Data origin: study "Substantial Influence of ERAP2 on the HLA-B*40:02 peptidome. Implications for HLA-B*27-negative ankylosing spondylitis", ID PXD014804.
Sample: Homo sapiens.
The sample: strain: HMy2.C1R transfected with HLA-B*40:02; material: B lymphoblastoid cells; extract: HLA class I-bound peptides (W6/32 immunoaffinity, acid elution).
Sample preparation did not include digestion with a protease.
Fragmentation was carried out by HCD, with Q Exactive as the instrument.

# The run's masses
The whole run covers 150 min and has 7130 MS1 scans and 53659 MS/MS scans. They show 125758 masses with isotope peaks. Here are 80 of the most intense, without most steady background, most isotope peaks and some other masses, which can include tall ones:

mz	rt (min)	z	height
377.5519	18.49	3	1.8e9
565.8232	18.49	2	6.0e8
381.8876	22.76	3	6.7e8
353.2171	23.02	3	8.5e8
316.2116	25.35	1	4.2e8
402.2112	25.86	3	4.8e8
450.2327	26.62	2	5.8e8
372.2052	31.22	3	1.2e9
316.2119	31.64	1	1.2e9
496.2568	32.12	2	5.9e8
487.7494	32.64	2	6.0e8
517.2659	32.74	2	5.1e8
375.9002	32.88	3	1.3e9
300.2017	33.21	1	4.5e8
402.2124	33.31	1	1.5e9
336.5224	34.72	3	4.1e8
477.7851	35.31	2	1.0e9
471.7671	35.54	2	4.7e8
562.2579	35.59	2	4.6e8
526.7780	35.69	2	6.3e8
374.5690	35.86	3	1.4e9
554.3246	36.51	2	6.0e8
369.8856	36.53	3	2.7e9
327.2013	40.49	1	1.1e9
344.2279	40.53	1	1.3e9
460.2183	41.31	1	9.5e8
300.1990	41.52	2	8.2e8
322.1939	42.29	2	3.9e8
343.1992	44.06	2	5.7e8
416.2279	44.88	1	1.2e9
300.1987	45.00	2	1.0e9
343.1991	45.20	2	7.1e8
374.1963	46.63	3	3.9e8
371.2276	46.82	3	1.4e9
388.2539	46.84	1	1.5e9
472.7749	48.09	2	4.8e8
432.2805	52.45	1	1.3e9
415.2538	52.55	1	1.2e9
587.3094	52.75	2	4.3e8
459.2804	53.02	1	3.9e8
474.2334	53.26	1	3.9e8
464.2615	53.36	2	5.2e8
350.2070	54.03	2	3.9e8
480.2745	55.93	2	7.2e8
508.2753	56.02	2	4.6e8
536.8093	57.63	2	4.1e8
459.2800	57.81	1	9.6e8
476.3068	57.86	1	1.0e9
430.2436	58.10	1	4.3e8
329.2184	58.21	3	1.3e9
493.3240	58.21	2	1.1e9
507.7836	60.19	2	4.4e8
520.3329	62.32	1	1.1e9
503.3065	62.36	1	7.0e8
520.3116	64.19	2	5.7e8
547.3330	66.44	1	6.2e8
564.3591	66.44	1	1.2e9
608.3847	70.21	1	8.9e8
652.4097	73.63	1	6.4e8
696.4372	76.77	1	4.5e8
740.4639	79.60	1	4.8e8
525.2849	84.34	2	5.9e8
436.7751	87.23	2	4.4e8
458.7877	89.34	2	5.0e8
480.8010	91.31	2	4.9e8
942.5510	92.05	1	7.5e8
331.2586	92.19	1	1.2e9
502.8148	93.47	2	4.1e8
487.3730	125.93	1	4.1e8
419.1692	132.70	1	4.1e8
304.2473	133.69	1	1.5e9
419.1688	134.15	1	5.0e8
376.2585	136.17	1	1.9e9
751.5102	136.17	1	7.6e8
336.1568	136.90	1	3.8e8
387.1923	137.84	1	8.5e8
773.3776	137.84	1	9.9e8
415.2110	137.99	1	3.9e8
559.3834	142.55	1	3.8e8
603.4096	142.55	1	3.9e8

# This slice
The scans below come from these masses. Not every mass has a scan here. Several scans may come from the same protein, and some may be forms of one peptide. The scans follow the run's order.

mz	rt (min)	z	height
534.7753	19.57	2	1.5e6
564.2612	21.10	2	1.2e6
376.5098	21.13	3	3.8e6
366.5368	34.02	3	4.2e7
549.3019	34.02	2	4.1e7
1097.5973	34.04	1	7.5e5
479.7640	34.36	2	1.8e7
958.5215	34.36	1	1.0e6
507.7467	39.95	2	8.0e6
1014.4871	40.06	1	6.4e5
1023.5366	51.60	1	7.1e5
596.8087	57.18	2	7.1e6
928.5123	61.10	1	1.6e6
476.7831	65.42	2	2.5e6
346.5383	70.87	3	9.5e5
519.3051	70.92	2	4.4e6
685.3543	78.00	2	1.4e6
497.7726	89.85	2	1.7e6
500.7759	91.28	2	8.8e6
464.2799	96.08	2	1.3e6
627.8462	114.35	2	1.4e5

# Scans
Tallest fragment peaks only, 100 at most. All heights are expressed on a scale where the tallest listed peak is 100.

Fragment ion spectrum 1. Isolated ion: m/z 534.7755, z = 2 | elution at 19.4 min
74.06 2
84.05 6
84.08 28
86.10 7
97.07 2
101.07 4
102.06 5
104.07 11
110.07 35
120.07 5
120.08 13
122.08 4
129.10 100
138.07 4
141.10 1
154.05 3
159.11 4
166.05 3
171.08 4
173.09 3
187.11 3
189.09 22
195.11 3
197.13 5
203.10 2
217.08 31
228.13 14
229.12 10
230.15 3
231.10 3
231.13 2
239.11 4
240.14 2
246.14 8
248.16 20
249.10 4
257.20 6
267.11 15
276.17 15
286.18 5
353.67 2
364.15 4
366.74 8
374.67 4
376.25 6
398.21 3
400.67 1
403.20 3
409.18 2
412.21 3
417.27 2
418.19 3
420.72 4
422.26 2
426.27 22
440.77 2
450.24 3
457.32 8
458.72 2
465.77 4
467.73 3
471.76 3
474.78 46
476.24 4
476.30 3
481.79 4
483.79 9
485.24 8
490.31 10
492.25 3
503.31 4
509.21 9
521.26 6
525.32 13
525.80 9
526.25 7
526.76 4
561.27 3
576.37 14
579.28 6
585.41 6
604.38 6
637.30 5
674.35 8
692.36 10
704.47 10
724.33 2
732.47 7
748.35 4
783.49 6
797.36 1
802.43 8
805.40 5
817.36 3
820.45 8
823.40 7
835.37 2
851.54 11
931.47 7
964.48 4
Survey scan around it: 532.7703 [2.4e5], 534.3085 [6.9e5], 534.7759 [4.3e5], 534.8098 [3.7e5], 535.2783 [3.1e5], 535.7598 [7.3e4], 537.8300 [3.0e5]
Proposed peptide: HENQKSVQV [99%]
From: tRNA (guanine(6)-N(2))-methyltransferase THUMP3 (THUMPD3, Q9BV44)
Peak assignments:
y2+ +QV	246.14
y7+	802.43
y8+ +E	931.47
b2+ +HE	267.11
b4+ +NQ	509.21
b5+ +K	637.30
b6+ +S	724.33
b7+ +V	823.40
b7++	412.21
b8++ +Q	476.24
y2-H2O+	228.13
y2-NH3+	229.12
b2-H2O+	249.10
b6-H2O++	353.67
b7-H2O+	805.40
b7-H2O++	403.20
b8-NH3++	467.73
a2+	239.11
parent-NH3++	526.25
imm(E-H2O)	84.05
imm(K-NH3)	84.08
imm(Q)	101.07
imm(E)	102.06
imm(H)	110.07
Looks chimeric with: SEFKSIKKT (2+), giving y1+ 120.07, b2+ 217.08, y2+ 248.16, b3+ 364.15, y3+ 376.25, y5+ 576.37, b6+ 692.36, y6+ 704.47, b7+ 820.45, y7+ 851.54

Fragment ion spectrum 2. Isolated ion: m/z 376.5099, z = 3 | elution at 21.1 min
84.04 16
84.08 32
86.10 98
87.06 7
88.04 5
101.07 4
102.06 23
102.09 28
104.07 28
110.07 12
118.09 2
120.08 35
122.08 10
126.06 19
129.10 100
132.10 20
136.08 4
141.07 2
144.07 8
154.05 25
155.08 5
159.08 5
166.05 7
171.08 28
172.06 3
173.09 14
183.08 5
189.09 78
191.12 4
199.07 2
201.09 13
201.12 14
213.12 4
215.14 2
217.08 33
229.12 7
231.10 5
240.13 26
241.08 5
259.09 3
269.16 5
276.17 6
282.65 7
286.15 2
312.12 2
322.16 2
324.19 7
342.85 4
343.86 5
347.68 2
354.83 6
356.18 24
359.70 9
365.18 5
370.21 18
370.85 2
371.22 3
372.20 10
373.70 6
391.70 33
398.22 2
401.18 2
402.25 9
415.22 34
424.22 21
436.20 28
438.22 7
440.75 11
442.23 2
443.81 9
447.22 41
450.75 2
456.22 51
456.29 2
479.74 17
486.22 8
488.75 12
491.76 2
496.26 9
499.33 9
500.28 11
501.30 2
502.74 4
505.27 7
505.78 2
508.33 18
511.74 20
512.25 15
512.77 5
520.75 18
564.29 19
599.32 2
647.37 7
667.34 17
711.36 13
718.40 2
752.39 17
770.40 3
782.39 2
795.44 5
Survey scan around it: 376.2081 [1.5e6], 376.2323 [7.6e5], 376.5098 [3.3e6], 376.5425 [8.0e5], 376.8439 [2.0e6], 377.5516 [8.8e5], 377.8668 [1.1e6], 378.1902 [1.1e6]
Proposed peptide: SEEAFKNRM[Oxidation] [99%]
From: Mortality factor 4-like protein 2 (MORF4L2, Q15014)
Peak assignments:
y1+ +M[Oxidation]	166.05
y2+ +R	322.16
y3+ +N	436.20
y4+ +K	564.29
y4++	282.65
y5+ +F	711.36
y5++	356.18
y6+ +A	782.39
y6++	391.70
y7++ +E	456.22
y8++ +E	520.75
b2+ +SE	217.08
y3-CH4SO+	372.20
y5-CH4SO++	324.19
y6-CH4SO+	718.40
y6-CH4SO++	359.70
y7-CH4SO++	424.22
y7-H2O++	447.22
y8-CH4SO++	488.75
y8-H2O++	511.74
b2-H2O+	199.07
a2+	189.09
imm(E-H2O)	84.04
imm(K-NH3)	84.08
imm(N)	87.06
imm(E)	102.06
imm(F)	120.08

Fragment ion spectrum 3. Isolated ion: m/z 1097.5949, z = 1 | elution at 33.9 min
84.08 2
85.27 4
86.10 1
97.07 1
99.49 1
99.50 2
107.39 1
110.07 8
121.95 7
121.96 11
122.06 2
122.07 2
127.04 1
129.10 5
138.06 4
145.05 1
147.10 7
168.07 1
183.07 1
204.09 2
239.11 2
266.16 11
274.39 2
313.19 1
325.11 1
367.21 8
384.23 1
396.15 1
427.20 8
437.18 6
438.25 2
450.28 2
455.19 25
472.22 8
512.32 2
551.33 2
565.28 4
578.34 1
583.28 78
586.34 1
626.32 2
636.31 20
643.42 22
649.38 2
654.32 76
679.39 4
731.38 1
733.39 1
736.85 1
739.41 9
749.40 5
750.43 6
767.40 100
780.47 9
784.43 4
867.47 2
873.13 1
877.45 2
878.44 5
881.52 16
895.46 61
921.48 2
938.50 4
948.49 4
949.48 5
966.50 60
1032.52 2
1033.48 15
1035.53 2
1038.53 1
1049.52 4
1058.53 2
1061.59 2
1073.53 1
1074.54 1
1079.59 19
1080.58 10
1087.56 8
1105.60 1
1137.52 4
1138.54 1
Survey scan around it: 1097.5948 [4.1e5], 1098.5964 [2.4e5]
Proposed peptide: SETHKAIQAL [99%]
From: Poly(U)-binding-splicing factor PUF60 (PUF60, Q9UHX1)
Peak assignments:
y6+	643.42
y7+ +H	780.47
y8+ +T	881.52
b4+	455.19
b5+ +K	583.28
b6+ +A	654.32
b7+ +I	767.40
b8+ +Q	895.46
b9+ +A	966.50
y3-H2O+	313.19
b5-H2O+	565.28
b6-H2O+	636.31
b7-H2O+	749.40
b8-H2O+	877.45
b8-NH3+	878.44
b9-H2O+	948.49
b9-NH3+	949.48
a4+	427.20
a6+	626.32
a7+	739.41
a8+	867.47
a9+	938.50
parent-H2O+	1079.59
parent-NH3+	1080.58
TH internal	239.11
HK internal	266.16
THK internal	367.21
THKA internal	438.25
HKAI internal	450.28
imm(K-NH3)	84.08
imm(L/I)	86.10
imm(H)	110.07

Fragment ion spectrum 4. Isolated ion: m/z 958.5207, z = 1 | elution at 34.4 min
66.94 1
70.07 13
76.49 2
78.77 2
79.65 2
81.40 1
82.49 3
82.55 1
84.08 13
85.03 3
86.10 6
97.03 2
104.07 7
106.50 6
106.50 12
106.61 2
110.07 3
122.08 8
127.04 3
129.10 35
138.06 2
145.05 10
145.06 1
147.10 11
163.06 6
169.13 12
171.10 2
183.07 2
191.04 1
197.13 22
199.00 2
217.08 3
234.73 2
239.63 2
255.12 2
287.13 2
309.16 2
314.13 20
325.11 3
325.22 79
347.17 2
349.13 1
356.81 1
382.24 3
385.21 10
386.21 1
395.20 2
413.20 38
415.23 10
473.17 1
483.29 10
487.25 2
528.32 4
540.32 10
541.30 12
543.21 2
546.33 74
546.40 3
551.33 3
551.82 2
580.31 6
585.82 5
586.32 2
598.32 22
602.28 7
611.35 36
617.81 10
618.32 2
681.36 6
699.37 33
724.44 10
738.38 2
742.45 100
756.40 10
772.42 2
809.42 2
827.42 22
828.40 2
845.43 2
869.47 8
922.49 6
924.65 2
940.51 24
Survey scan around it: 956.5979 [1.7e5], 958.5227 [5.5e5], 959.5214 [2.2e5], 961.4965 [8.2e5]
Proposed peptide: SEPVKGTGAL [99%]
From: Holliday junction recognition protein (HJURP, Q8NCD3)
Peak assignments:
y6+	546.33
y8+ +PV	742.45
b2+ +SE	217.08
b3+ +P	314.13
b4+ +V	413.20
b5+ +K	541.30
b6+ +G	598.32
b7+ +T	699.37
b8+ +G	756.40
b9+ +A	827.42
y6-H2O+	528.32
y8-H2O+	724.44
b6-H2O+	580.31
b7-H2O+	681.36
b8-H2O+	738.38
b9-H2O+	809.42
a4+	385.21
parent-H2O+	940.51
PV-CO internal	169.13
PV internal	197.13
GTGA internal	287.13
PVK internal	325.22
PVKG internal	382.24
PVKGT internal	483.29
PVKGTG internal	540.32
imm(P)	70.07
imm(K-NH3)	84.08
imm(L/I)	86.10

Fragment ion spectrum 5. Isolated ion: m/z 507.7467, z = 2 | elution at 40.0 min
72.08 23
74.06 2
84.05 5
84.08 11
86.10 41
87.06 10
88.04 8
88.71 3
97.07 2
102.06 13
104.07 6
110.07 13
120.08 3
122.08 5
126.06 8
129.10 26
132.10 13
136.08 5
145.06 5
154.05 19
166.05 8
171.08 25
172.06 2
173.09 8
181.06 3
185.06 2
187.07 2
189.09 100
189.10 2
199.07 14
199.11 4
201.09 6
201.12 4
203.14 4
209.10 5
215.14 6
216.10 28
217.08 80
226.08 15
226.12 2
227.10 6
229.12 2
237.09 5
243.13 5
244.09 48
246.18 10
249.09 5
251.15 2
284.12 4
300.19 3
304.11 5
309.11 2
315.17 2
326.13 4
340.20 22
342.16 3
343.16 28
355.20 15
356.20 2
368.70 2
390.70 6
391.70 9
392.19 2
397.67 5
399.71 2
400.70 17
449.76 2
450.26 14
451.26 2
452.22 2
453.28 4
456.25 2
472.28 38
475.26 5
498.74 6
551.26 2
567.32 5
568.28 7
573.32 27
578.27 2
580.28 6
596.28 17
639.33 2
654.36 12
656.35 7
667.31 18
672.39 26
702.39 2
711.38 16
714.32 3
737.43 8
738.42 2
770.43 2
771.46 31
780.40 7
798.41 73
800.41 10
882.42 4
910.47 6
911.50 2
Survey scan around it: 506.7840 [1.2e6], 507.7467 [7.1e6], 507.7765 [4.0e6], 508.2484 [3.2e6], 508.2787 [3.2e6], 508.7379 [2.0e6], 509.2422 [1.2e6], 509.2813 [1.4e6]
Proposed peptide: SESGSNLHAL [99%]
From: Rho GTPase-activating protein 11A (ARHGAP11A, Q6P4F7)
Peak assignments:
y1+ +L	132.10
y2+ +A	203.14
y3+ +H	340.20
y4+ +L	453.28
y5+ +N	567.32
y6+ +S	654.36
y7+ +G	711.38
y7++	356.20
y8+ +S	798.41
y8++	399.71
b2+ +SE	217.08
b3+ +S	304.11
y8-H2O+	780.40
y8-H2O++	390.70
b2-H2O+	199.07
b8-H2O++	397.67
a2+	189.09
parent-H2O++	498.74
SNL internal	315.17
SNLH internal	452.22
imm(E-H2O)	84.05
imm(L/I)	86.10
imm(N)	87.06
imm(E)	102.06
imm(H)	110.07

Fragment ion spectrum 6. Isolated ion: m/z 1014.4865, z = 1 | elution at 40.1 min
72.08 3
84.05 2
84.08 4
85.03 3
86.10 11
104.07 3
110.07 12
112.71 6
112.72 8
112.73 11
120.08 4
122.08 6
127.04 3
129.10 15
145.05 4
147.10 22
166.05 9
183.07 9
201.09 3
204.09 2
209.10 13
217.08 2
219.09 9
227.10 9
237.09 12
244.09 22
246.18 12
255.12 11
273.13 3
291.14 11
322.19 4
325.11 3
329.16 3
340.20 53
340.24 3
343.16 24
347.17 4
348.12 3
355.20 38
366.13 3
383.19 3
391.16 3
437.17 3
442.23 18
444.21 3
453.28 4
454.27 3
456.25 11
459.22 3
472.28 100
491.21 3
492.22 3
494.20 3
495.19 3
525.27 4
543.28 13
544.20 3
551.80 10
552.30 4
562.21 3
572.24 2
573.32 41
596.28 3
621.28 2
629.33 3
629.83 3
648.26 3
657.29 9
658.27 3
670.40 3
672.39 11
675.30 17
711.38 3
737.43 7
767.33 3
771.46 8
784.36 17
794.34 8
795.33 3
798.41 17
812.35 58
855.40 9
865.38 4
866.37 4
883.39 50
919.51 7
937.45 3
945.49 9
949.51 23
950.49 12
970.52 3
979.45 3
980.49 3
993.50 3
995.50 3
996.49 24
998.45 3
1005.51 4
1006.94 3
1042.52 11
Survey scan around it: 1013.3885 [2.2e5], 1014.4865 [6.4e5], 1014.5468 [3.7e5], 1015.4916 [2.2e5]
Same neutral mass as scan 5, in a different charge state and at about the same time. Recurring here: scan 5's b2+, y3+, y4+, y7+ and y8+.
Proposed peptide: SESGSNLHAL [99%]
From: Rho GTPase-activating protein 11A (ARHGAP11A, Q6P4F7)
Peak assignments:
y3+ +HAL	340.20
y4+ +L	453.28
y7+ +GSN	711.38
y8+ +S	798.41
b2+ +SE	217.08
b6+	562.21
b7+ +L	675.30
b8+ +H	812.35
b9+ +A	883.39
y3-H2O+	322.19
b6-H2O+	544.20
b7-H2O+	657.29
b7-NH3+	658.27
b8-H2O+	794.34
b8-NH3+	795.33
b9-H2O+	865.38
b9-NH3+	866.37
a8+	784.36
a9+	855.40
parent-H2O+	996.49
imm(E-H2O)	84.05
imm(L/I)	86.10
imm(H)	110.07

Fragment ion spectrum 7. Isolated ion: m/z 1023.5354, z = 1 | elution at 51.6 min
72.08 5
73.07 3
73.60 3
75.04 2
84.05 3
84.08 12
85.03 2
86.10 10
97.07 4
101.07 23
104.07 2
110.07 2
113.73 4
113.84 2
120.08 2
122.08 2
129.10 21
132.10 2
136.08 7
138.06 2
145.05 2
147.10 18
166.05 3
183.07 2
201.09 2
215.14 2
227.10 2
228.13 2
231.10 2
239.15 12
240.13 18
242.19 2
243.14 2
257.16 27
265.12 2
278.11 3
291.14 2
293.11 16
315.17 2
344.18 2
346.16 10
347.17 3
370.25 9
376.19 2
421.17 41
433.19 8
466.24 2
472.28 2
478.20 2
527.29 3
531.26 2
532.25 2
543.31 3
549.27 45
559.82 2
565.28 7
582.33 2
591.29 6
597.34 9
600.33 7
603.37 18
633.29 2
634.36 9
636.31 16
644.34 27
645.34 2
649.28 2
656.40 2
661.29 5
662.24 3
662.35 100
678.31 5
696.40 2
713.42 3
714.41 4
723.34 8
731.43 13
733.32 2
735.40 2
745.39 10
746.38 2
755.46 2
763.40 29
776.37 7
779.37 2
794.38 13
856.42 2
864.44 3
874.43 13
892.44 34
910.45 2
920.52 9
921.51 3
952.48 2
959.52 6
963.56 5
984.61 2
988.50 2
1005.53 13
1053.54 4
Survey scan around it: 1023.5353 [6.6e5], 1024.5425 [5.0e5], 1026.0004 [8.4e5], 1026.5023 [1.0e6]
Proposed peptide: YEQKITEL [99%]
From: TNFAIP3-interacting protein 1 (TNIP1, Q15025)
Peak assignments:
y1+ +L	132.10
y5+	603.37
y6+ +Q	731.43
b2+ +YE	293.11
b3+ +Q	421.17
b4+ +K	549.27
b5+ +I	662.35
b6+ +T	763.40
b7+ +E	892.44
y2-H2O+	243.14
y3-H2O+	344.18
y6-H2O+	713.42
b4-H2O+	531.26
b5-H2O+	644.34
b6-H2O+	745.39
b7-H2O+	874.43
a2+	265.12
a6+	735.40
a7+	864.44
parent-H2O+	1005.53
IT internal	215.14
TE internal	231.10
KI internal	242.19
QK internal	257.16
QKI internal	370.25
imm(E-H2O)	84.05
imm(K-NH3)	84.08
imm(L/I)	86.10
imm(Q)	101.07
imm(Y)	136.08

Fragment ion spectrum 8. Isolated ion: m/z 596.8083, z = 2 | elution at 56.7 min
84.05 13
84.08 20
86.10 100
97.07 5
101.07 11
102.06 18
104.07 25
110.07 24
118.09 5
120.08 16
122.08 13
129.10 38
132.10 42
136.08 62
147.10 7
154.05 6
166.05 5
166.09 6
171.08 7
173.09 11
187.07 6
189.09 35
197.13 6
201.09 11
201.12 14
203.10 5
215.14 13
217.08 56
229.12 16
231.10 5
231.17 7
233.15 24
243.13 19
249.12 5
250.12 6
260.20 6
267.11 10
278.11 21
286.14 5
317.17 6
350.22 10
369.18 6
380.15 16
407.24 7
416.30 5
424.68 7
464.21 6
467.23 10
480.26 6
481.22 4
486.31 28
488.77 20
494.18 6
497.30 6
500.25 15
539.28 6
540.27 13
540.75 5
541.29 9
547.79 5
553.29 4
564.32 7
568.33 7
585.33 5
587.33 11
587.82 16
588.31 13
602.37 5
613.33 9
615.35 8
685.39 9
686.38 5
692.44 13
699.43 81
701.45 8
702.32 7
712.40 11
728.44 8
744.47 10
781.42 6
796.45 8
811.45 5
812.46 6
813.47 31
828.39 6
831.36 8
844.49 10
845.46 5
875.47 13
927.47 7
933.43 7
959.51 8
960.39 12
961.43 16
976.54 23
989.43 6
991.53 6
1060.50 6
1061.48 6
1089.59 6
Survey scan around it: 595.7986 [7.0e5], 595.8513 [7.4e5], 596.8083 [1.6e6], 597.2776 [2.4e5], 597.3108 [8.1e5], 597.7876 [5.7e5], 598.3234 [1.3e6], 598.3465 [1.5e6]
Proposed peptide: SEYNPWRKL [99%]
From: E3 ubiquitin-protein ligase UBR3 (UBR3, Q6ZT12)
Peak assignments:
y1+ +L	132.10
y2+ +K	260.20
y3+ +R	416.30
y4+ +W	602.37
y5+ +P	699.43
y5++	350.22
y6+ +N	813.47
y6++	407.24
y7+ +Y	976.54
y7++	488.77
y8++ +E	553.29
b2+ +SE	217.08
b3+ +Y	380.15
b4+ +N	494.18
b7+ +PWR	933.43
y6-NH3+	796.45
y7-NH3+	959.51
y7-NH3++	480.26
a2+	189.09
YN-CO internal	250.12
YN internal	278.11
imm(E-H2O)	84.05
imm(K-NH3)	84.08
imm(L/I)	86.10
imm(E)	102.06
imm(Y)	136.08

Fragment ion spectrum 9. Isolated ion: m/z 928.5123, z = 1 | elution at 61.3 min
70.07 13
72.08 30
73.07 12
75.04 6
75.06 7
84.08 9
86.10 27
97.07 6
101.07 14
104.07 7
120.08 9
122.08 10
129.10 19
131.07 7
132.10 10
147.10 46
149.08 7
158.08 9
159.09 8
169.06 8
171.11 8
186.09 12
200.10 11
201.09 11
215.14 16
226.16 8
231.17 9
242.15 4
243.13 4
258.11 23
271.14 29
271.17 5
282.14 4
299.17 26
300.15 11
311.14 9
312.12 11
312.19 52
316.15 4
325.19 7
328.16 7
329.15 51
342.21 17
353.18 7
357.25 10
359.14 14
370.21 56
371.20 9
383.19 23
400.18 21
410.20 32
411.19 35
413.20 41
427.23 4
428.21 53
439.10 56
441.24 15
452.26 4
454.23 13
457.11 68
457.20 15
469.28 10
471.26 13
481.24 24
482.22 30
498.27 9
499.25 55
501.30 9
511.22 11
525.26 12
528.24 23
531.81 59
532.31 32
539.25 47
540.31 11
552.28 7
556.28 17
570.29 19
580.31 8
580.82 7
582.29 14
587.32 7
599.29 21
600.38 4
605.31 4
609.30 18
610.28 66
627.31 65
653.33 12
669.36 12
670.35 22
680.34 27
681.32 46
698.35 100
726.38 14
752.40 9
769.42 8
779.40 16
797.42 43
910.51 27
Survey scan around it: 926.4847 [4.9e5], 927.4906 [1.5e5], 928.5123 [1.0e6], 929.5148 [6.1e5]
Proposed peptide: QEAVAGAAVL [99%]
From: Poly(U)-binding-splicing factor PUF60 (PUF60, Q9UHX1)
Peak assignments:
y1+ +L	132.10
y2+ +V	231.17
y6+	501.30
y7+ +V	600.38
b2+ +QE	258.11
b3+ +A	329.15
b4+ +V	428.21
b5+ +A	499.25
b6+ +G	556.28
b7+ +A	627.31
b8+ +A	698.35
b9+ +V	797.42
b5-H2O+	481.24
b5-NH3+	482.22
b6-NH3+	539.25
b7-H2O+	609.30
b7-NH3+	610.28
b8-H2O+	680.34
b8-NH3+	681.32
b9-H2O+	779.40
a1+	101.07
a8+	670.35
a9+	769.42
parent-H2O+	910.51
AV internal	171.11
AGA internal	200.10
EA internal	201.09
AVA internal	242.15
AGAA internal	271.14
EAV-H2O internal	282.14
AVAG internal	299.17
EAV internal	300.15
imm(V)	72.08
imm(L/I)	86.10

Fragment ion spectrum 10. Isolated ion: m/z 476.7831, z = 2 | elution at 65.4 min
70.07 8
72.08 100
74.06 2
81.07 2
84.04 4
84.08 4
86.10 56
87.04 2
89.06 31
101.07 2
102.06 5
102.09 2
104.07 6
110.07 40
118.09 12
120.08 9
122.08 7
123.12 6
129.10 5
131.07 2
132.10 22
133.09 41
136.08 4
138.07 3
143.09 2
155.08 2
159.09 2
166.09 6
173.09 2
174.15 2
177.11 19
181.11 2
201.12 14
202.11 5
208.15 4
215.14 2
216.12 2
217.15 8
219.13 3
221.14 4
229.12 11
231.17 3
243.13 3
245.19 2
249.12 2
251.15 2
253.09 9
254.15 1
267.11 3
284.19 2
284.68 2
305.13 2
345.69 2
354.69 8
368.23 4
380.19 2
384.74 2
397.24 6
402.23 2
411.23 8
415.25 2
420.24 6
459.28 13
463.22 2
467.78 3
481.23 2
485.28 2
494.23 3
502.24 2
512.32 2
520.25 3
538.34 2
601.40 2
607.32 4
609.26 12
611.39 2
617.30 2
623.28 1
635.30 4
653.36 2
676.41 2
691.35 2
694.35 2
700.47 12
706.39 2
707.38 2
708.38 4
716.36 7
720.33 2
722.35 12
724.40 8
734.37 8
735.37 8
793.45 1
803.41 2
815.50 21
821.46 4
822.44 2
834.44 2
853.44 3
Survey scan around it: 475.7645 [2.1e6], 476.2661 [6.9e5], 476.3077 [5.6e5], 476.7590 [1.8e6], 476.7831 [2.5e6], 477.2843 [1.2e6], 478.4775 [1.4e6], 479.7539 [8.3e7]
Proposed peptide: HDVRLSLL [95%]
From: E3 ubiquitin-protein ligase UBR3 (UBR3, Q6ZT12)
Peak assignments:
y1+ +L	132.10
y2+ +L	245.19
y5+ +RLS	601.40
y6+ +V	700.47
y7+ +D	815.50
b2+ +HD	253.09
b6+	708.38
b6++	354.69
b7+ +L	821.46
b7++	411.23
b6-NH3+	691.35
b6-H2O++	345.69
b7-H2O++	402.23
parent-H2O++	467.78
LS internal	201.12
imm(V)	72.08
imm(L/I)	86.10
imm(H)	110.07

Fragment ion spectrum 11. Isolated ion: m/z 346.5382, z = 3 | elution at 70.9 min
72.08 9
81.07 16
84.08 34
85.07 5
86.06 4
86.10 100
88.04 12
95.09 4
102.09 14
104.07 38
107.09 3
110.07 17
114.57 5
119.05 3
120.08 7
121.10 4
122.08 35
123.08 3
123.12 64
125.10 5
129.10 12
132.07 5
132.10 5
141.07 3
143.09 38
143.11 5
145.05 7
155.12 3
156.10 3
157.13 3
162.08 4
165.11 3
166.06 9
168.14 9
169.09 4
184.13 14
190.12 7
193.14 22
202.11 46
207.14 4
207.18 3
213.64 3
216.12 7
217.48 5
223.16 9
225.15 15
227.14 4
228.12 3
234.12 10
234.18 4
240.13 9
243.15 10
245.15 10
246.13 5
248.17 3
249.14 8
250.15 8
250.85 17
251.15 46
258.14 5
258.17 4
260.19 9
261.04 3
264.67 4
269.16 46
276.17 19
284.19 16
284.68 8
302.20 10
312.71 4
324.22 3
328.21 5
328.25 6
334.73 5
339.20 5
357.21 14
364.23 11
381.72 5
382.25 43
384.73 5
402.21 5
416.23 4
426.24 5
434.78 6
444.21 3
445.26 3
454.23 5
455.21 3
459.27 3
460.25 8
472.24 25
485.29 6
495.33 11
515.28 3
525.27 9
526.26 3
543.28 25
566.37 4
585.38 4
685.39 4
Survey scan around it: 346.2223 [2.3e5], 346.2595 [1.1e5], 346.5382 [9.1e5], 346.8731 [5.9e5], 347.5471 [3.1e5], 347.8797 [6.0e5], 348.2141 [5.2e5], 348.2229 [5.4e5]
Proposed peptide: KEVDALLHL [99%]
From: Kinesin-like protein KIFC1 (KIFC1, Q9BW19)
Peak assignments:
y1+ +L	132.10
y2+ +H	269.16
y3+ +L	382.25
y4+ +L	495.33
y4++	248.17
y5+ +A	566.37
b2+ +KE	258.14
b3+ +V	357.21
b4+ +D	472.24
b5+ +A	543.28
y2-H2O+	251.15
y3-H2O+	364.23
b2-H2O+	240.13
b3-H2O+	339.20
b4-H2O+	454.23
b4-NH3+	455.21
b5-H2O+	525.27
a5+	515.28
imm(V)	72.08
imm(K-NH3)	84.08
imm(L/I)	86.10
imm(D)	88.04
imm(H)	110.07

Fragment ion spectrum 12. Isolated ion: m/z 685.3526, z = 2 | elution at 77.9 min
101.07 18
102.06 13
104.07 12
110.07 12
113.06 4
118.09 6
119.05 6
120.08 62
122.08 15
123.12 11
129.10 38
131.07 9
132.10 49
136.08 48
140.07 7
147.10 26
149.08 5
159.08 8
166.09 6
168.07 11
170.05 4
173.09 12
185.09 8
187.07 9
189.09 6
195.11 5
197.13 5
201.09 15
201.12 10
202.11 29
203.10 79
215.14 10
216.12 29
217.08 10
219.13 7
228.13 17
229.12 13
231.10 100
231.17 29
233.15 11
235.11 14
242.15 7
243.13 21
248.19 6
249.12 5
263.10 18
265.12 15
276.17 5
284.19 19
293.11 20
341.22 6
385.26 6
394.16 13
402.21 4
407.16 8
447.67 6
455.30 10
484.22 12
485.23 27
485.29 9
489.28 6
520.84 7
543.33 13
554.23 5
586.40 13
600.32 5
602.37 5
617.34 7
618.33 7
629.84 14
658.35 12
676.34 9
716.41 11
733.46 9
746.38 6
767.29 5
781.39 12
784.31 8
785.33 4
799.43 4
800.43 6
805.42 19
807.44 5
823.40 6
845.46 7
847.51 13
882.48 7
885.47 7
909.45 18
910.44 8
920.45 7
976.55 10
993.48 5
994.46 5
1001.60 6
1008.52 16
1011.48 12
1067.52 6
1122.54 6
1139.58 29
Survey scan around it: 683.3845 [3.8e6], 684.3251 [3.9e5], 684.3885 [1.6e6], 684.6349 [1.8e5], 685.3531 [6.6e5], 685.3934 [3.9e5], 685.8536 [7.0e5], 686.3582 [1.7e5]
Proposed peptide: TEYENFKVQVL [99%]
From: Focadhesin (FOCAD, Q5VW36)
Peak assignments:
y1+ +L	132.10
y2+ +V	231.17
y5+ +KVQ	586.40
y6+ +F	733.46
y7+ +N	847.51
y8+ +E	976.55
b2+ +TE	231.10
b3+ +Y	394.16
b6+ +ENF	784.31
b8+ +KV	1011.48
y3-H2O+	341.22
b6-NH3+	767.29
b8-H2O+	993.48
b8-NH3+	994.46
a2+	203.10
parent-H2O++	676.34
YEN internal	407.16
NFKV internal	489.28
imm(Q)	101.07
imm(E)	102.06
imm(F)	120.08
imm(Y)	136.08

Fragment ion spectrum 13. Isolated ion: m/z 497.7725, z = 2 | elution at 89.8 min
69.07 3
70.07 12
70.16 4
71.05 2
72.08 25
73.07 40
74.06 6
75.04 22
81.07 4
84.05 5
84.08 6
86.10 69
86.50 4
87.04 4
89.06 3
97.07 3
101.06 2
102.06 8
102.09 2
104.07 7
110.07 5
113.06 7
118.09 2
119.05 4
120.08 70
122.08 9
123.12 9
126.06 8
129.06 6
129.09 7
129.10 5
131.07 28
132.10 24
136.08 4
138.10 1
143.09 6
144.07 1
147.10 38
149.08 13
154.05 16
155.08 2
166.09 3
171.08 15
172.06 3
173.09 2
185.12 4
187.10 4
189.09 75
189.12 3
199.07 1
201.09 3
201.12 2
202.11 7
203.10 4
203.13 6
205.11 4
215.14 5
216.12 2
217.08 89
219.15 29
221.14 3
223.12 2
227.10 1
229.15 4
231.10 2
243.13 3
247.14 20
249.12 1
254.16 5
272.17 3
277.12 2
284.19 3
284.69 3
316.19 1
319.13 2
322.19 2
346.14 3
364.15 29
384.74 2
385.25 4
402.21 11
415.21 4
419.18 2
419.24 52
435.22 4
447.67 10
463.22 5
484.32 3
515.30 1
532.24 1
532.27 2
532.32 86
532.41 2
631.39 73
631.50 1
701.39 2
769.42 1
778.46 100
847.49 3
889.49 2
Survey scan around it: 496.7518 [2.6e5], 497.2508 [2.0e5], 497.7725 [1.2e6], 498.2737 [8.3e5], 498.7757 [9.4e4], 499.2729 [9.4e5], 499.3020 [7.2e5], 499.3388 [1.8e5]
Proposed peptide: SEFVLPRF [99%]
From: E3 ubiquitin-protein ligase UBR3 (UBR3, Q6ZT12)
Peak assignments:
y1+ +F	166.09
y2+ +R	322.19
y3+ +P	419.24
y4+ +L	532.32
y5+ +V	631.39
y6+ +F	778.46
b2+ +SE	217.08
b3+ +F	364.15
b4+ +V	463.22
y3-NH3+	402.21
y4-NH3+	515.30
y7-H2O+	889.49
b2-H2O+	199.07
b3-H2O+	346.14
a2+	189.09
a4+	435.22
FV-CO internal	219.15
FV internal	247.14
EF-CO internal	249.12
PR internal	254.16
EF internal	277.12
imm(P)	70.07
imm(V)	72.08
imm(E-H2O)	84.05
imm(L/I)	86.10
imm(E)	102.06
imm(F)	120.08

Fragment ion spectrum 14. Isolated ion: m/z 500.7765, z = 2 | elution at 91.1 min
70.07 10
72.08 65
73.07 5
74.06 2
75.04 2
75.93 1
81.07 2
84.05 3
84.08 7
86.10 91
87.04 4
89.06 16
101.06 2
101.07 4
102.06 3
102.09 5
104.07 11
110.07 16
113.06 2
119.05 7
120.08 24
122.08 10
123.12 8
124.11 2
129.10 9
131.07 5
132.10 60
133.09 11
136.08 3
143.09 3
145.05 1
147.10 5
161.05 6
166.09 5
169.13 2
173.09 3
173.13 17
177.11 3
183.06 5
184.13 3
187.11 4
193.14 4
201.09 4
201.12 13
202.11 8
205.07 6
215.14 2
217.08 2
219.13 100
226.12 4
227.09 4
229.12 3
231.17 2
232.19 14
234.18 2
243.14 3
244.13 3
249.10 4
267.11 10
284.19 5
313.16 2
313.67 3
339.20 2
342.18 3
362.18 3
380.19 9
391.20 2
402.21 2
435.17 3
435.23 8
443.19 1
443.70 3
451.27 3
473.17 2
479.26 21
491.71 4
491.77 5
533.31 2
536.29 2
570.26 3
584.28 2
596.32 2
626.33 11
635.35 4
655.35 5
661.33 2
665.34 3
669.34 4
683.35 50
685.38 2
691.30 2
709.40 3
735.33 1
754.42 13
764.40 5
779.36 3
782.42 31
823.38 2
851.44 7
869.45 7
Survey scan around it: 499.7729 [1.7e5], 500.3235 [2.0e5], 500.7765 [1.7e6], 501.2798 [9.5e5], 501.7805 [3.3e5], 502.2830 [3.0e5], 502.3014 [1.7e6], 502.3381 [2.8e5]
Proposed peptide: HELVFGVSL [99%]
From: Bleomycin hydrolase (BLMH, Q13867)
Peak assignments:
y1+ +L	132.10
y2+ +S	219.13
b2+ +HE	267.11
b3+ +L	380.19
b4+ +V	479.26
b5+ +F	626.33
b5++	313.67
b6+ +G	683.35
b6++	342.18
b7+ +V	782.42
b8+ +S	869.45
b8++	435.23
y2-H2O+	201.12
b2-H2O+	249.10
b3-H2O+	362.18
b6-H2O+	665.34
b7-H2O+	764.40
b8-H2O+	851.44
a4+	451.27
a7+	754.42
parent-H2O++	491.77
VS internal	187.11
EL-CO internal	215.14
GVS-H2O internal	226.12
EL internal	243.14
GVS internal	244.13
FGVS internal	391.20
imm(V)	72.08
imm(E-H2O)	84.05
imm(L/I)	86.10
imm(E)	102.06
imm(H)	110.07
imm(F)	120.08

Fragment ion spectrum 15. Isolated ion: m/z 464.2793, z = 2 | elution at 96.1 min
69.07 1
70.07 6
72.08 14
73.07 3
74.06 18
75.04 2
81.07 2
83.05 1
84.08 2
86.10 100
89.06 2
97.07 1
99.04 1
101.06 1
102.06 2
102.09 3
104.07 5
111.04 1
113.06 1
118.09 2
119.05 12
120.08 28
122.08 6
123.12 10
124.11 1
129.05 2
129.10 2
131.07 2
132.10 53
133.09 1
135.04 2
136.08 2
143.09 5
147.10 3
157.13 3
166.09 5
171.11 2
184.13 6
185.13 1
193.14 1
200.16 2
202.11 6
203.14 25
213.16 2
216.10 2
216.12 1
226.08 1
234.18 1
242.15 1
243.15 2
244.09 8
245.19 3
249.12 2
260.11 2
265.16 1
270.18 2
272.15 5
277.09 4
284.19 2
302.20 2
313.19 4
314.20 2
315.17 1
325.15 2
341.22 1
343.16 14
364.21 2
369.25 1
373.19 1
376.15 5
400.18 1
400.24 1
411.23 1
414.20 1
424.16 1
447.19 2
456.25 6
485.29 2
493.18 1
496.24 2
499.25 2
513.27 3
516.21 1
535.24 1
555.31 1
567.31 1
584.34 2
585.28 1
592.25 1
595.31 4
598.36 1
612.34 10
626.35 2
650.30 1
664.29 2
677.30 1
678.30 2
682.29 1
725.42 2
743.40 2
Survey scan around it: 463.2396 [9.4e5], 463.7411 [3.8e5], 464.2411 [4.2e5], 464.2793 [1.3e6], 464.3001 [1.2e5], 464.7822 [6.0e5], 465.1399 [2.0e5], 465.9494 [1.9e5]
Proposed peptide: NEVIVGIAL [98%]
From: tRNA (guanine(6)-N(2))-methyltransferase THUMP3 (THUMPD3, Q9BV44)
Peak assignments:
y1+ +L	132.10
y2+ +A	203.14
b2+ +NE	244.09
b3+ +V	343.16
b4+ +I	456.25
b5+ +V	555.31
b6+ +G	612.34
b7+ +I	725.42
y2-H2O+	185.13
b2-H2O+	226.08
b3-H2O+	325.15
b6-NH3+	595.31
a2+	216.10
a3+	315.17
a6+	584.34
GI internal	171.11
VI internal	213.16
GIA internal	242.15
IVG internal	270.18
VGIA internal	341.22
VIVG internal	369.25
imm(V)	72.08
imm(L/I)	86.10
imm(E)	102.06

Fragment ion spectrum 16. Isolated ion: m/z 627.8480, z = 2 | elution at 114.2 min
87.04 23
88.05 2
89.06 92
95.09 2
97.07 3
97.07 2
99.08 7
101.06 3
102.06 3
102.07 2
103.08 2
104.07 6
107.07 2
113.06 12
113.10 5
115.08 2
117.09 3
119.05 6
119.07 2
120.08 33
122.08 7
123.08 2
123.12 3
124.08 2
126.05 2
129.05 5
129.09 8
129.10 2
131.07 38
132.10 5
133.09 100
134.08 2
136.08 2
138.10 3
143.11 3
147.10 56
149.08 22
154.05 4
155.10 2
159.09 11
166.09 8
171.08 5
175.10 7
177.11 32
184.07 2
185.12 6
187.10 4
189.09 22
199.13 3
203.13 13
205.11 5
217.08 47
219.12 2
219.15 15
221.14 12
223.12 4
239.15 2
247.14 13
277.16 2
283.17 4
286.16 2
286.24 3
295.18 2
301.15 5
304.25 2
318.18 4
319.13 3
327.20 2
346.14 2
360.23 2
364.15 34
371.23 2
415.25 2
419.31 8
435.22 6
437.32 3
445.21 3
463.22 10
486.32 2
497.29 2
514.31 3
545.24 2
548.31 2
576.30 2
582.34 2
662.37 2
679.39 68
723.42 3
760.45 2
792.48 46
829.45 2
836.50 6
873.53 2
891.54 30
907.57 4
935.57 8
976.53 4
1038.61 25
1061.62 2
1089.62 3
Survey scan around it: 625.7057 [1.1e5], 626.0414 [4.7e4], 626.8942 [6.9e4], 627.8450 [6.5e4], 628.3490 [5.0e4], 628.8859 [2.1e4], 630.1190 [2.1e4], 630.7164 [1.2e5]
Compared with scan 13, the neutral mass is about 260.15 Da heavier. Recurring here: scan 13's b2+, b3+, b4+ and y1+. Shifted by that mass: scan 13's y2+ to 582.34 (y4+ here), y3+ to 679.39 (y5+ here), y4+ to 792.48 (y6+ here), y5+ to 891.54 (y7+ here), y6+ to 1038.61 (y8+ here).
Proposed peptide: SEFVLPRFIF [99%]
From: E3 ubiquitin-protein ligase UBR3 (UBR3, Q6ZT12)
Peak assignments:
y1+ +F	166.09
y4+ +RFI	582.34
y5+ +P	679.39
y6+ +L	792.48
y7+ +V	891.54
y8+ +F	1038.61
b2+ +SE	217.08
b3+ +F	364.15
b4+ +V	463.22
b5+ +L	576.30
b7+ +PR	829.45
b8+ +F	976.53
b9+ +I	1089.62
y5-NH3+	662.37
b3-H2O+	346.14
b4-H2O+	445.21
a2+	189.09
a4+	435.22
a9+	1061.62
FVL internal	360.23
LPRF internal	514.31
imm(E)	102.06
imm(F)	120.08

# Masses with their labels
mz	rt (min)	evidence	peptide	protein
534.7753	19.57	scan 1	HENQKSVQV	THUMPD3
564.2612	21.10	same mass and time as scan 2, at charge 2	SEEAFKNRM[Oxidation]	MORF4L2
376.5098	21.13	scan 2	SEEAFKNRM[Oxidation]	MORF4L2
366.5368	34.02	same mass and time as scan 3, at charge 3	SETHKAIQAL	PUF60
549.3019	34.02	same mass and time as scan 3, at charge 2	SETHKAIQAL	PUF60
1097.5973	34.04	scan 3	SETHKAIQAL	PUF60
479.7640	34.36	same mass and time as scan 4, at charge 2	SEPVKGTGAL	HJURP
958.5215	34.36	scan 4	SEPVKGTGAL	HJURP
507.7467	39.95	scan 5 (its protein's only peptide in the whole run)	SESGSNLHAL	ARHGAP11A (rests on one peptide)
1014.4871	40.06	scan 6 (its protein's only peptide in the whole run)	SESGSNLHAL	ARHGAP11A (rests on one peptide)
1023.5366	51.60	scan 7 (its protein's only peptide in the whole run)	YEQKITEL	TNIP1 (rests on one peptide)
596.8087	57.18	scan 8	SEYNPWRKL	UBR3
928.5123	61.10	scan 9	QEAVAGAAVL	PUF60
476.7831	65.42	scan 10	HDVRLSLL	UBR3
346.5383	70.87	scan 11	KEVDALLHL	KIFC1
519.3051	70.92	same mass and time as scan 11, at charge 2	KEVDALLHL	KIFC1
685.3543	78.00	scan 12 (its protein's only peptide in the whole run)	TEYENFKVQVL	FOCAD (rests on one peptide)
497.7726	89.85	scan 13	SEFVLPRF	UBR3
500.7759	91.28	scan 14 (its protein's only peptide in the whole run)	HELVFGVSL	BLMH (rests on one peptide)
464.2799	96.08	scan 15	NEVIVGIAL	THUMPD3
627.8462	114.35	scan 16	SEFVLPRFIF	UBR3

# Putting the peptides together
- Scans 1 and 15: 2 peptides of tRNA (guanine(6)-N(2))-methyltransferase THUMP3 (THUMPD3, Q9BV44). These scans cover residues 17-25 and 277-285 of its 507 residues.
- Scans 3 and 9: 2 peptides of Poly(U)-binding-splicing factor PUF60 (PUF60, Q9UHX1). These scans cover residues 336-345 and 523-532 of its 559 residues.
- Scans 8, 10, 13 and 16: 4 peptides of E3 ubiquitin-protein ligase UBR3 (UBR3, Q6ZT12). These scans cover residues 206-215, 1293-1300 and 1502-1510 of its 1888 residues.